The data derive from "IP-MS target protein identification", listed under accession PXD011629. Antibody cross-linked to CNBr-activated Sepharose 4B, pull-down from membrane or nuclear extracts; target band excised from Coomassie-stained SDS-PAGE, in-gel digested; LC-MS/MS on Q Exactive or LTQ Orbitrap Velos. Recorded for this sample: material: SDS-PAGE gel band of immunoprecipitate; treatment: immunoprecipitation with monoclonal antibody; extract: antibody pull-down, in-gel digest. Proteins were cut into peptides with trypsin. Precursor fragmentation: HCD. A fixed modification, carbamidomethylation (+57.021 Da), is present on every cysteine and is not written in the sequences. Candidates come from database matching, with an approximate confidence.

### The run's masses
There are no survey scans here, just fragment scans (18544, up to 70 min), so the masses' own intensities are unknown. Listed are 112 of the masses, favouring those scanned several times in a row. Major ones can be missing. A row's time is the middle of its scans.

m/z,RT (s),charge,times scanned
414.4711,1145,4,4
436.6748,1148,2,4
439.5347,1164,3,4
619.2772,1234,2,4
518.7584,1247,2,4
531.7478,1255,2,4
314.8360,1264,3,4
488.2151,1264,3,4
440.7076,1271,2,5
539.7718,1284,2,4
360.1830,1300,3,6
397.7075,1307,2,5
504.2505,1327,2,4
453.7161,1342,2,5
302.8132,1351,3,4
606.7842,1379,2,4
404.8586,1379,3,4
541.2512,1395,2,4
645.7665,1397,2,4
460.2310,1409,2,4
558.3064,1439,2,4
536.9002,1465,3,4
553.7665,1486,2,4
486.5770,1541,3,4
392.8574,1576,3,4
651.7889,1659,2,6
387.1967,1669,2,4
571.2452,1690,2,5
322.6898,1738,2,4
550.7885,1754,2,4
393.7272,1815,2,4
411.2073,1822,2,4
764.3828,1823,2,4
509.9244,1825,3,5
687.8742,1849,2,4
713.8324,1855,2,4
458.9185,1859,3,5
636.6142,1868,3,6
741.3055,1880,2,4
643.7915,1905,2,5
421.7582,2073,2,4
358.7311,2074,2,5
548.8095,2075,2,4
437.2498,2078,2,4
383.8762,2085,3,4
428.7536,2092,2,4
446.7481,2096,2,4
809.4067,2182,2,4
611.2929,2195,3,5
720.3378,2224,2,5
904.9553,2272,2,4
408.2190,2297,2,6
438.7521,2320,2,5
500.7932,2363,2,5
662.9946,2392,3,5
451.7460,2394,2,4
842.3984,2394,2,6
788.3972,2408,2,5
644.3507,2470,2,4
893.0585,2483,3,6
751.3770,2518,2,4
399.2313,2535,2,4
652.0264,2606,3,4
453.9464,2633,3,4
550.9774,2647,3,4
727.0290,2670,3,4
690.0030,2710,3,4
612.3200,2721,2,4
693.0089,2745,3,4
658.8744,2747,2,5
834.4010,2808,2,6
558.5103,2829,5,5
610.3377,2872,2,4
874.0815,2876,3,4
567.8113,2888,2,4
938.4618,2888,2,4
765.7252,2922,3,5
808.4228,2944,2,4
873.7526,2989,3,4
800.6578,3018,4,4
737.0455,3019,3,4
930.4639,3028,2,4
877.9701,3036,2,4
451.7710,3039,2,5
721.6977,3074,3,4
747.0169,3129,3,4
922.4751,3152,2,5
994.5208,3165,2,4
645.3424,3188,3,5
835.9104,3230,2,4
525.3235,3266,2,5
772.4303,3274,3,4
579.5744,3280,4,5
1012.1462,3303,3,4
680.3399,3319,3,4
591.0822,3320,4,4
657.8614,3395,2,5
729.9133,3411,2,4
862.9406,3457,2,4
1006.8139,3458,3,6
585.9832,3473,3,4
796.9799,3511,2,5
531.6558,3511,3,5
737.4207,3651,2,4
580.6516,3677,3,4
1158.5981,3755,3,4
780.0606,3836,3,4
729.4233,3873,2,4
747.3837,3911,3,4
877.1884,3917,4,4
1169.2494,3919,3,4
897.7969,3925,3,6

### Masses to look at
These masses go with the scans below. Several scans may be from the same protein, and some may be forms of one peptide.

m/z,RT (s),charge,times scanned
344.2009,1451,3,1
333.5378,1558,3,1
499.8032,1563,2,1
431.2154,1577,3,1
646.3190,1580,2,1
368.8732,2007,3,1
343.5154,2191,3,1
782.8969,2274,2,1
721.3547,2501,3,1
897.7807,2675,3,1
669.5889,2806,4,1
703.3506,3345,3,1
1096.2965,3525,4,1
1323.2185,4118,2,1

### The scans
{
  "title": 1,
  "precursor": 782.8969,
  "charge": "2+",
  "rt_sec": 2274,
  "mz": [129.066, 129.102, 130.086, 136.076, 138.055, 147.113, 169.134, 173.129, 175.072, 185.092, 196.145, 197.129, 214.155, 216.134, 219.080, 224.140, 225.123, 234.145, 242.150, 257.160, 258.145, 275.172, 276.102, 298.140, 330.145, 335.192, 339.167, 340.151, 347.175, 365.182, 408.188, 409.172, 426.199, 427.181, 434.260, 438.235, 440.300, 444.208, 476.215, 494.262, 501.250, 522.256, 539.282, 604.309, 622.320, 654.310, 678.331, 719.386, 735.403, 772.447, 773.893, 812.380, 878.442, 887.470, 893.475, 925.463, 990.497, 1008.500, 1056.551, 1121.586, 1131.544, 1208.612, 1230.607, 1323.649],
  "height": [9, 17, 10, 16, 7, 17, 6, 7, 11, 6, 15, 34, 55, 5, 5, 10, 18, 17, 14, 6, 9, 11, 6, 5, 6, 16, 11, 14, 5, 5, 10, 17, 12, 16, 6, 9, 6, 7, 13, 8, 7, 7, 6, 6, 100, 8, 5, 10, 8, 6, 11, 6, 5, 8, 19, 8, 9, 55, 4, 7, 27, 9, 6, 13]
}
What it could be:
* QIDSIN[+0.9840]GTLPSYQK - almost certain
Fragment matches: 129.102 = y1-18; 130.086 = y1-17; 136.076 = Y immonium; 147.113 = y1; 185.092 = int(PS); 214.155 = a2; 224.140 = b2-18; 225.123 = b2-17; 242.150 = b2; 257.160 = y2-18; 258.145 = y2-17; 275.172 = y2; 339.167 = b3-18; 340.151 = b3-17; 426.199 = b4-18; 427.181 = b4-17; 438.235 = y3; 444.208 = b4; 476.215 = int(PSYQ); 539.282 = b5-18; 604.309 = y5-18; 622.320 = y5; 654.310 = b6-18; 735.403 = y6; 773.893 = parent-18^2; 812.380 = b8-18; 893.475 = y8; 925.463 = b9-18; 990.497 = y9-18; 1008.500 = y9; 1121.586 = y10; 1208.612 = y11; 1323.649 = y12

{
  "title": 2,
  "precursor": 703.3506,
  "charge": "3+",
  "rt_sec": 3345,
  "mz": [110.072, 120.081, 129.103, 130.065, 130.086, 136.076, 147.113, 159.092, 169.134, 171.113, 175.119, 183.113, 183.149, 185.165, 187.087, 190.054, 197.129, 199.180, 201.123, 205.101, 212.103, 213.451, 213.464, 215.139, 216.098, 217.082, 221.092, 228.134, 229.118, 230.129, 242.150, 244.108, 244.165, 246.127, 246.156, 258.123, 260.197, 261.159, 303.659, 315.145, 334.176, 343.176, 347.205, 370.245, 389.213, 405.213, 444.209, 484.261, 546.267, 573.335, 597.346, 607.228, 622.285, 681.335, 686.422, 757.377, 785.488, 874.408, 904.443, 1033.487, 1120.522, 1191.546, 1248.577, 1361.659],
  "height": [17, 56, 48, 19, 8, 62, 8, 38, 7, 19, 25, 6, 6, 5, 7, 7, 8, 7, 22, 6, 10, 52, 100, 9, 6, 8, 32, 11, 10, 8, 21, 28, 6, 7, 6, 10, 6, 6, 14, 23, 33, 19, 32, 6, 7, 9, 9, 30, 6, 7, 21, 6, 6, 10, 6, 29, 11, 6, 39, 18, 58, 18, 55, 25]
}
What it could be:
* YGIAWGVLGASEFCLHTAR - almost certain
Fragment matches: 110.072 = H immonium; 120.081 = F immonium; 136.076 = Y immonium; 159.092 = W immonium; 171.113 = int(GI); 175.119 = y1; 216.098 = int(GAS); 217.082 = int(SE); 221.092 = b2; 230.129 = int(AW-28); 242.150 = int(GIA); 244.108 = int(WG); 246.156 = y2; 258.123 = int(AW); 315.145 = int(AWG); 334.176 = b3; 343.176 = int(WGV); 347.205 = y3; 405.213 = b4; 444.209 = y7-17^2; 484.261 = y4; 597.346 = y5; 681.335 = y12^2; 757.377 = y6; 904.443 = y7; 1033.487 = y8; 1120.522 = y9; 1191.546 = y10; 1248.577 = y11; 1361.659 = y12

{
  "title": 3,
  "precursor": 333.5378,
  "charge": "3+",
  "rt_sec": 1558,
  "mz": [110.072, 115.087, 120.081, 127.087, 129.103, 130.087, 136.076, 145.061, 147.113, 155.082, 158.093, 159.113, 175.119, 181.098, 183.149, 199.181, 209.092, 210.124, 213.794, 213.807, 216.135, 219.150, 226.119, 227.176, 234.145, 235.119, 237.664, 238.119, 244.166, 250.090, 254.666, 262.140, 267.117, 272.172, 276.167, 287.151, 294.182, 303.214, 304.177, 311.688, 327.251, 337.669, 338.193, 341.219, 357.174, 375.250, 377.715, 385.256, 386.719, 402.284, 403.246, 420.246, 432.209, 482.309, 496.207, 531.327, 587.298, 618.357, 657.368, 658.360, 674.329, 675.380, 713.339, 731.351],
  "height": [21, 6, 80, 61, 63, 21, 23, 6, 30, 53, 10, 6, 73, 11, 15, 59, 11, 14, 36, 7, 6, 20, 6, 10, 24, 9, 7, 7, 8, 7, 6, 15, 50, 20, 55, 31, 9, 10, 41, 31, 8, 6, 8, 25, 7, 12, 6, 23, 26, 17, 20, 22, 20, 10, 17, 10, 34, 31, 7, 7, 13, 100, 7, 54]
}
What it could be:
* IIPGSEVKR - almost certain
Fragment matches: 158.093 = y1-17; 175.119 = y1; 199.181 = a2; 227.176 = b2; 303.214 = y2; 338.193 = y6^2; 377.715 = y7-18^2; 385.256 = y3-17; 386.719 = y7^2; 402.284 = y3; 531.327 = y4; 618.357 = y5; 657.368 = y6-18; 658.360 = y6-17; 675.380 = y6

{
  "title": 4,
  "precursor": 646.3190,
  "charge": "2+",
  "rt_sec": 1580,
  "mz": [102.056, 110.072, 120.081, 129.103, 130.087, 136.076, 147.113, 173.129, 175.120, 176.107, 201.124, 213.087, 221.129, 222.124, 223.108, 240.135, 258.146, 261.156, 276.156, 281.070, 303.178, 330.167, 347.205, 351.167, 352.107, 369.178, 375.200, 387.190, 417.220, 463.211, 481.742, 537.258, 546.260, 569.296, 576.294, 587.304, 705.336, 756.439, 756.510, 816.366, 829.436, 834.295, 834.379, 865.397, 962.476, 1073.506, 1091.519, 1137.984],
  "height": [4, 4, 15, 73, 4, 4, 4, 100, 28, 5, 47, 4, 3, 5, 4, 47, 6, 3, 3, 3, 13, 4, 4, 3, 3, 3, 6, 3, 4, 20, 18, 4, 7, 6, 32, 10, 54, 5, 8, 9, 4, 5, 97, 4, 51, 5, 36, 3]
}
What it could be:
* SLEKEELCQR - almost certain
Fragment matches: 102.056 = E immonium; 173.129 = a2; 175.120 = y1; 201.124 = b2; 240.135 = int(EK-18); 258.146 = int(EK); 303.178 = y2; 330.167 = b3; 369.178 = int(EKE-18); 387.190 = int(EKE); 463.211 = y3; 481.742 = y7^2; 537.258 = y8-18^2; 546.260 = y8^2; 569.296 = b5-18; 576.294 = y4; 587.304 = b5; 705.336 = y5; 816.366 = y6-18; 829.436 = b7; 834.379 = y6; 962.476 = y7; 1073.506 = y8-18; 1091.519 = y8

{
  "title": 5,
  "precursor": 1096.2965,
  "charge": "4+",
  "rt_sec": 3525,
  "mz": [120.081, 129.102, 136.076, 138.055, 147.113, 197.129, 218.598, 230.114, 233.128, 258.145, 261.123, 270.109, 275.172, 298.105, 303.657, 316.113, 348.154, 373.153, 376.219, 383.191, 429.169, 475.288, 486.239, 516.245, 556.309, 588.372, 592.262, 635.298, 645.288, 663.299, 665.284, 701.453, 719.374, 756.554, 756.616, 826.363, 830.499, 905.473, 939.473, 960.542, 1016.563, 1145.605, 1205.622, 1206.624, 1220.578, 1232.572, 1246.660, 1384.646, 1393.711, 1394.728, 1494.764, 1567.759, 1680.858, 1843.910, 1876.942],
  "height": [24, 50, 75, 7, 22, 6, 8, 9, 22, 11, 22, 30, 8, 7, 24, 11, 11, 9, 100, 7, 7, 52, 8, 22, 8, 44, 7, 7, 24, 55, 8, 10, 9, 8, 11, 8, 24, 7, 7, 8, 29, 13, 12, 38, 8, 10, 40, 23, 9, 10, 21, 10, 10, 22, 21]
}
What it could be:
* KPTSAAYSVGEEYIALYPYSSVEPGDLTFTEGEEILVTQK - almost certain
Fragment matches: 120.081 = F immonium; 129.102 = y1-18; 136.076 = Y immonium; 147.113 = y1; 230.114 = int(TQ); 233.128 = int(YP-28); 258.145 = y2-17; 261.123 = int(YP); 270.109 = int(PGD); 275.172 = y2; 298.105 = int(GEE-18); 316.113 = int(GEE); 348.154 = int(PYS); 376.219 = y3; 383.191 = int(VEPG); 475.288 = y4; 556.309 = b6; 588.372 = y5; 663.299 = int(PYSSVE); 701.453 = y6; 719.374 = b7; 830.499 = y7; 905.473 = b9; 1016.563 = y9; 1145.605 = y10; 1220.578 = b12; 1246.660 = y11; 1393.711 = y12; 1494.764 = y13; 1567.759 = b15; 1680.858 = b16; 1843.910 = b17; 1876.942 = y17

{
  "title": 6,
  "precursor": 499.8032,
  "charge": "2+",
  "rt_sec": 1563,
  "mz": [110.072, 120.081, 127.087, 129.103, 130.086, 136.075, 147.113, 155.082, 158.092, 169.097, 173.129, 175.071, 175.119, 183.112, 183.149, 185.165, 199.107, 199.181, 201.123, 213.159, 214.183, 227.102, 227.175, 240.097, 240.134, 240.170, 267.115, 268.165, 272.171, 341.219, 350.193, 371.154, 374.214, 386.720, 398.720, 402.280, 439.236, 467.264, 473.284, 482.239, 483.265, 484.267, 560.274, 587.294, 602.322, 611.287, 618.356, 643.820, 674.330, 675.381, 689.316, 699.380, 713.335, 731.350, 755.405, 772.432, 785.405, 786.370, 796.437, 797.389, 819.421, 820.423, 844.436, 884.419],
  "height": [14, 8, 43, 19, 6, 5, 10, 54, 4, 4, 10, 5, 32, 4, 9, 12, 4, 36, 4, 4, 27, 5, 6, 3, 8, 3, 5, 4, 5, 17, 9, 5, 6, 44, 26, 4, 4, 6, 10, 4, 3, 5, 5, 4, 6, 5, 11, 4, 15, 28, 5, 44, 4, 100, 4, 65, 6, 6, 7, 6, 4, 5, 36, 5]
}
The same neutral mass as scan 3, at another charge and at about the same time. Recurring here: scan 3's b2, y1, y3, y5, y6 and y7^2.
What it could be:
* IIPGSEVKR - almost certain
Fragment matches: 158.092 = y1-17; 175.119 = y1; 199.181 = a2; 227.175 = b2; 268.165 = int(IPG); 371.154 = int(PGSE); 386.720 = y7^2; 402.280 = y3; 618.356 = y5; 675.381 = y6; 755.405 = y7-17; 772.432 = y7

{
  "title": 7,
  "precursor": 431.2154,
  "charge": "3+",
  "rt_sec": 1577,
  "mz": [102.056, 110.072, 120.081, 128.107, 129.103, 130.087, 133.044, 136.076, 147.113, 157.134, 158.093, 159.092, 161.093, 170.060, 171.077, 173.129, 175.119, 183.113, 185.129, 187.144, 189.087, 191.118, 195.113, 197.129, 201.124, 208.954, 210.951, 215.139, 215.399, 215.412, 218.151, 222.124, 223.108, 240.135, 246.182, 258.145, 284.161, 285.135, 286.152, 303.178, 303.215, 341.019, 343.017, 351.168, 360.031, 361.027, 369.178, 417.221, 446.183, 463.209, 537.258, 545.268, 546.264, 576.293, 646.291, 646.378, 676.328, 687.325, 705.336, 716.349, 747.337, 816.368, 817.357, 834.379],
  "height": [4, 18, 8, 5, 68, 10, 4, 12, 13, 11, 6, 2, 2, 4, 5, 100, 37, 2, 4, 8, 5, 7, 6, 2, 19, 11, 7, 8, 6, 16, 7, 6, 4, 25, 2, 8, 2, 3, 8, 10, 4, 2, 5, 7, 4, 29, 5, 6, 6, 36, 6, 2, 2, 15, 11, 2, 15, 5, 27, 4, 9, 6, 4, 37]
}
Same neutral mass as scan 4, in a different charge state and at about the same time. Shared peaks include scan 4's b2, y1, y2, y3, y4, y5, y6 and y8^2.
What it could be:
* SLEKEELCQR - almost certain
Fragment matches: 102.056 = E immonium; 133.044 = C(cam) immonium; 158.093 = y1-17; 173.129 = a2; 175.119 = y1; 183.113 = b2-18; 201.124 = b2; 240.135 = int(EK-18); 258.145 = int(EK); 286.152 = y2-17; 303.178 = y2; 446.183 = y3-17; 463.209 = y3; 537.258 = y8-18^2; 546.264 = y8^2; 576.293 = y4; 687.325 = y5-18; 705.336 = y5; 716.349 = b6; 816.368 = y6-18; 817.357 = y6-17; 834.379 = y6

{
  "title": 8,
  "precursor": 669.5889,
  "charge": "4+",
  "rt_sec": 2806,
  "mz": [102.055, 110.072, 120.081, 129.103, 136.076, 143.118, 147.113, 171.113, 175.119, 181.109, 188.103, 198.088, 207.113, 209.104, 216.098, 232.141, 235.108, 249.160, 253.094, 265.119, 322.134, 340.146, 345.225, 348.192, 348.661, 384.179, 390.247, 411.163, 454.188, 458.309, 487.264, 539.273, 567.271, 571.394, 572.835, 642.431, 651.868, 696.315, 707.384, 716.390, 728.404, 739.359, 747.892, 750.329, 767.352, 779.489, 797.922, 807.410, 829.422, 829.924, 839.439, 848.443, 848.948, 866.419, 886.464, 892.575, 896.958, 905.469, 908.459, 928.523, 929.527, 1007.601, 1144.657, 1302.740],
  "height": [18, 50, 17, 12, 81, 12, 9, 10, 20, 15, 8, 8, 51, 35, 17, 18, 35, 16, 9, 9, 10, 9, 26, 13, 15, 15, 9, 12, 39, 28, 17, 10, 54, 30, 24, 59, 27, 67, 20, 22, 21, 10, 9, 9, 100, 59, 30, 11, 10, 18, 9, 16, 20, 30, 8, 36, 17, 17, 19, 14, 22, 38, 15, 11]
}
What it could be:
* HAMNLEAVNTYEGTHDIHALILGR - almost certain
Fragment matches: 102.055 = E immonium; 110.072 = H immonium; 136.076 = Y immonium; 143.118 = int(AV-28); 171.113 = int(AV); 175.119 = y1; 181.109 = a2; 188.103 = int(NT-28); 198.088 = int(NT-18); 209.104 = b2; 216.098 = int(NT); 232.141 = y2; 253.094 = int(HD); 265.119 = int(TY); 322.134 = b3-18; 340.146 = b3; 345.225 = y3; 348.661 = b6^2; 384.179 = b7^2; 390.247 = y7^2; 411.163 = int(GTHD); 454.188 = b4; 458.309 = y4; 539.273 = a5; 567.271 = b5; 571.394 = y5; 572.835 = y10^2; 642.431 = y6; 651.868 = y12^2; 696.315 = b6; 707.384 = y13-18^2; 716.390 = y13^2; 739.359 = a7; 750.329 = b7-17; 767.352 = b7; 779.489 = y7; 797.922 = y14^2; 839.439 = y15-18^2; 848.443 = y15^2; 848.948 = y15^2 M+1; 866.419 = b8; 892.575 = y8; 896.958 = y16-17^2; 905.469 = y16^2; 1007.601 = y9; 1144.657 = y10; 1302.740 = y12

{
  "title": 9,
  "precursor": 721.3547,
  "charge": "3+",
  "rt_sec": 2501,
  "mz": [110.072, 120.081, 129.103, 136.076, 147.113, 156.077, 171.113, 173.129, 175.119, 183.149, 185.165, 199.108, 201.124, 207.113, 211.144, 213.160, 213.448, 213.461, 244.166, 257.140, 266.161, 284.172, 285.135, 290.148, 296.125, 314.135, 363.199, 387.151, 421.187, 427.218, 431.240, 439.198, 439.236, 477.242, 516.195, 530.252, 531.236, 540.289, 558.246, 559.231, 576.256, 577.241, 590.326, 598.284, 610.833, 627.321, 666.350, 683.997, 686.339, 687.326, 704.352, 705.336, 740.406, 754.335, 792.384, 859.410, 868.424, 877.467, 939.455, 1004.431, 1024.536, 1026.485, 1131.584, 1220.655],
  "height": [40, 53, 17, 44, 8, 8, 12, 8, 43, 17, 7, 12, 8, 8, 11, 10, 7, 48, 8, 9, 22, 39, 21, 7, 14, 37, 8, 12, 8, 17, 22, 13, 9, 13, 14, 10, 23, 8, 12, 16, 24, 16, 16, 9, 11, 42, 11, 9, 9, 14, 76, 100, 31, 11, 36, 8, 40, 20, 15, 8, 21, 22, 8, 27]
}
What it could be:
* LPTDPSSDEPVFHISHIDR - almost certain
Fragment matches: 110.072 = H immonium; 120.081 = F immonium; 175.119 = y1; 183.149 = a2; 211.144 = b2; 290.148 = y2; 296.125 = int(PTD-18); 314.135 = int(PTD); 387.151 = int(DPSS); 427.218 = b4; 439.236 = y7^2; 516.195 = int(PSSDE); 540.289 = y4; 610.833 = y10^2; 627.321 = y5; 666.350 = y11-18^2; 740.406 = y6; 868.424 = y15^2; 877.467 = y7; 1024.536 = y8; 1220.655 = y10

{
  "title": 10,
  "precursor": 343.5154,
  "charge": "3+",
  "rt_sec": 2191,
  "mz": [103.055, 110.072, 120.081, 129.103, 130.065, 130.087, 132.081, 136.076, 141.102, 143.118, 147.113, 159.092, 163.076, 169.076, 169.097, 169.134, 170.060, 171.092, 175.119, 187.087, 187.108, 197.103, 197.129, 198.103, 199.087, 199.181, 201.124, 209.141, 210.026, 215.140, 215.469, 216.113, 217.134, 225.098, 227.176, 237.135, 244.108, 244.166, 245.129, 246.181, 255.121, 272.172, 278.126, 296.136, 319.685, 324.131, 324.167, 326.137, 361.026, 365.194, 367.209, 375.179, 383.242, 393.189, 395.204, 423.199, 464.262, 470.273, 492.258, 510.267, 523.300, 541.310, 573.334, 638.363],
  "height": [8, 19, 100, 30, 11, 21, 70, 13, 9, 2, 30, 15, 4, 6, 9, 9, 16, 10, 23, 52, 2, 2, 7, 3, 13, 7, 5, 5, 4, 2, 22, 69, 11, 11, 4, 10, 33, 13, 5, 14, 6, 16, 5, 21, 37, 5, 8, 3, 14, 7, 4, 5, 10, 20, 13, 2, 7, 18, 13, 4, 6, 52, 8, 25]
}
What it could be:
* GWFPASHVK - almost certain
Fragment matches: 110.072 = H immonium; 120.081 = F immonium; 129.103 = y1-18; 130.087 = y1-17; 141.102 = int(PA-28); 147.113 = y1; 159.092 = W immonium; 169.097 = int(PA); 197.103 = int(SH-28); 209.141 = int(HV-28); 216.113 = a2; 217.134 = int(FP-28); 225.098 = int(SH); 237.135 = int(HV); 244.108 = b2; 245.129 = int(FP); 246.181 = y2; 278.126 = int(ASH-18); 296.136 = int(ASH); 319.685 = y6^2; 324.167 = int(SHV); 383.242 = y3; 393.189 = int(PASH); 395.204 = int(ASHV); 470.273 = y4; 492.258 = int(PASHV); 523.300 = y5-18; 541.310 = y5; 638.363 = y6

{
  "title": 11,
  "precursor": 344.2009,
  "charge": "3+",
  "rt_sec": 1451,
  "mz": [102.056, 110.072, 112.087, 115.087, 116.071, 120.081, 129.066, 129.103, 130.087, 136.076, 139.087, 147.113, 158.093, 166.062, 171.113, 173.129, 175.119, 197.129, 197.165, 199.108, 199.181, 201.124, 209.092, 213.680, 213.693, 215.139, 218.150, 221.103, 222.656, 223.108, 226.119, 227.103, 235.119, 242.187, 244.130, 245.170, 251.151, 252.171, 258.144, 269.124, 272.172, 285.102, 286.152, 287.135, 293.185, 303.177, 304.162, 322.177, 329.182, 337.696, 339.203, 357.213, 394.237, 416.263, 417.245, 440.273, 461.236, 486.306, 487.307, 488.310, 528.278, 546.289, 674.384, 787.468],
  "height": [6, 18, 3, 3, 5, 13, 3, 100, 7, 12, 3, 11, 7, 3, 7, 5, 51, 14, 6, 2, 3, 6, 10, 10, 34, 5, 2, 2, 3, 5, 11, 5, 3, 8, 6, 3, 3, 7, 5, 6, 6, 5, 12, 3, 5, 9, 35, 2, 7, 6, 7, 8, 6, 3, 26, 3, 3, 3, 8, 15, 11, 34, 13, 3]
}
What it could be:
* DKLKEIER - almost certain
Fragment matches: 102.056 = E immonium; 112.087 = R-17 immonium; 158.093 = y1-17; 175.119 = y1; 226.119 = b2-18; 227.103 = b2-17; 244.130 = b2; 286.152 = y2-18; 287.135 = y2-17; 304.162 = y2; 329.182 = y5-17^2; 337.696 = y5^2; 339.203 = b3-18; 357.213 = b3; 394.237 = y6^2; 417.245 = y3; 528.278 = y4-18; 546.289 = y4; 674.384 = y5; 787.468 = y6

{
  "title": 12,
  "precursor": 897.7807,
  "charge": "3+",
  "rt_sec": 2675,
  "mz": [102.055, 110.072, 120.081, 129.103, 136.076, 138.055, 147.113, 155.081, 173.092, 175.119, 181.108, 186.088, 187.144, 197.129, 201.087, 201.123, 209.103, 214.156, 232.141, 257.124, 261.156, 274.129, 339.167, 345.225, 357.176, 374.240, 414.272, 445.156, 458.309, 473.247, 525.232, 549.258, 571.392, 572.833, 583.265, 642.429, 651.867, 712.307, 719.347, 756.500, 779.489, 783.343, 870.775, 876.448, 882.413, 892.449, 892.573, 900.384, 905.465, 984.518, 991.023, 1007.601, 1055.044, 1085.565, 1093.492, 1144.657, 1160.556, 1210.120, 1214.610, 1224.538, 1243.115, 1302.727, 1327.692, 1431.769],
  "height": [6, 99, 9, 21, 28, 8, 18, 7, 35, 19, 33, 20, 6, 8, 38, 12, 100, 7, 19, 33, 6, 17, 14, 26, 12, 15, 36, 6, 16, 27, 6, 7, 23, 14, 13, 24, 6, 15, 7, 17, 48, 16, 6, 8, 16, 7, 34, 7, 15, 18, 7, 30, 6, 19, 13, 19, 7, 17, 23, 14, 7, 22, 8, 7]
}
Relative to scan 8, this peptide measures about 15.99 Da heavier. The peaks in common include scan 8's y7, y8, y9, y10, y10^2, y12, y12^2 and y16^2. Moved by the same mass: scan 8's b5 to 583.265, b6 to 712.307, b7 to 783.343, b8 to 882.413.
What it could be:
* HAM[+15.9949]NLEAVNTYEGTHDIHALILGR - almost certain
Fragment matches: 102.055 = E immonium; 110.072 = H immonium; 136.076 = Y immonium; 173.092 = int(EA-28); 175.119 = y1; 181.108 = a2; 201.087 = int(EA); 209.103 = b2; 232.141 = y2; 339.167 = int(NLE-18); 345.225 = y3; 357.176 = int(NLE); 458.309 = y4; 549.258 = b10^2; 571.392 = y5; 572.833 = y10^2; 583.265 = b5; 642.429 = y6; 651.867 = y12^2; 712.307 = b6; 719.347 = b7-64; 779.489 = y7; 783.343 = b7; 876.448 = parent-64^3; 882.413 = b8; 892.573 = y8; 900.384 = b16^2; 905.465 = y16^2; 1007.601 = y9; 1055.044 = y19^2; 1144.657 = y10; 1302.727 = y12; 1431.769 = y13

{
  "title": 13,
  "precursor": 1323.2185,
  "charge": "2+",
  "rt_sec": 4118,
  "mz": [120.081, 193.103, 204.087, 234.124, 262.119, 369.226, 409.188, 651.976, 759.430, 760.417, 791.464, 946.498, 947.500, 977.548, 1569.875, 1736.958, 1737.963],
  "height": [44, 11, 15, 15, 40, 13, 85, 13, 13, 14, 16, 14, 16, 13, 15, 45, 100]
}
What it could be:
* NFFLQSGLPAPVLAEIWALSDLNK isolated at M+2 - about even
Fragment matches: 120.081 = F immonium; 234.124 = a2; 262.119 = b2; 409.188 = b3; 760.417 = y7; 946.498 = y8; 947.500 = y8 M+1; 1736.958 = y16; 1737.963 = y16 M+1

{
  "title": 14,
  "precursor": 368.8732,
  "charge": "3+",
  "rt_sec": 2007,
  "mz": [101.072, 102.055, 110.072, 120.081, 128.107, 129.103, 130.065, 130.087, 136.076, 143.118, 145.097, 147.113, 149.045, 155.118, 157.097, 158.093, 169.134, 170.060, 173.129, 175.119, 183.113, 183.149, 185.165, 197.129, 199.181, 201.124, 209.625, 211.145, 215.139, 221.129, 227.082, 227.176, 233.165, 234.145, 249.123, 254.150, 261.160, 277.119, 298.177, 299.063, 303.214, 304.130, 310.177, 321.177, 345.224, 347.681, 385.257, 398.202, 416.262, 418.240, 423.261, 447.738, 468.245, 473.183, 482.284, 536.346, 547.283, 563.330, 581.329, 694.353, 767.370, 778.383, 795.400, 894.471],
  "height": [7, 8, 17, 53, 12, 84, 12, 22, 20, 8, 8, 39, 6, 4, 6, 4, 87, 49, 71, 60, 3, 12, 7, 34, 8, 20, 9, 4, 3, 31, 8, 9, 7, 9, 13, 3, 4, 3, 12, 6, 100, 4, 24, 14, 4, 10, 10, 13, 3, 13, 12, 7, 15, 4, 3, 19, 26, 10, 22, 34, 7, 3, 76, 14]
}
What it could be:
* LPVTFEDKR - almost certain
Fragment matches: 102.055 = E immonium; 120.081 = F immonium; 158.093 = y1-17; 175.119 = y1; 183.149 = a2; 209.625 = y3^2; 211.145 = b2; 298.177 = int(PVT); 303.214 = y2; 347.681 = y5^2; 398.202 = y6^2; 418.240 = y3; 447.738 = y7^2; 547.283 = y4; 694.353 = y5; 795.400 = y6; 894.471 = y7

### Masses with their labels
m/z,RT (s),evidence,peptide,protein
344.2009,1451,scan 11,DKLKEIER,ITSN2
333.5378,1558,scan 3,IIPGSEVKR,ITSN2
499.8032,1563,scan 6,IIPGSEVKR,ITSN2
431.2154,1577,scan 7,SLEKEELCQR,ITSN2
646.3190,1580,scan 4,SLEKEELCQR,ITSN2
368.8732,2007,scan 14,LPVTFEDKR,ITSN2
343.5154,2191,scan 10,GWFPASHVK,ITSN2
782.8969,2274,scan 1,QIDSIN[+0.9840]GTLPSYQK,ITSN2
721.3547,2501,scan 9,LPTDPSSDEPVFHISHIDR,ITSN2
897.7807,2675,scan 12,HAM[+15.9949]NLEAVNTYEGTHDIHALILGR,GCDH
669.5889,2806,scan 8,HAMNLEAVNTYEGTHDIHALILGR,GCDH
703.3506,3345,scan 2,YGIAWGVLGASEFCLHTAR,GCDH
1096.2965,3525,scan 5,KPTSAAYSVGEEYIALYPYSSVEPGDLTFTEGEEILVTQK,ITSN2
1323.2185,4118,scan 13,NFFLQSGLPAPVLAEIWALSDLNK isolated at M+2 (uncertain),"ITSN2, if the peptide is right"

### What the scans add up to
- Scans 1, 3, 4, 5, 6, 7, 9, 10, 11 and 14: 8 peptides of Intersectin-2 (ITSN2, Q9NZM3, Homo sapiens). These scans cover residues 336-349, 359-367, 585-594, 670-677, 953-961, 974-1013, 1105-1113 and 1502-1520 of its 1697 residues. Scan 13 may belong here too.
- Scans 2, 8 and 12: 2 peptides of Glutaryl-CoA dehydrogenase, mitochondrial (GCDH, Q92947, Homo sapiens). These scans cover residues 295-313 and 403-426 of its 438 residues.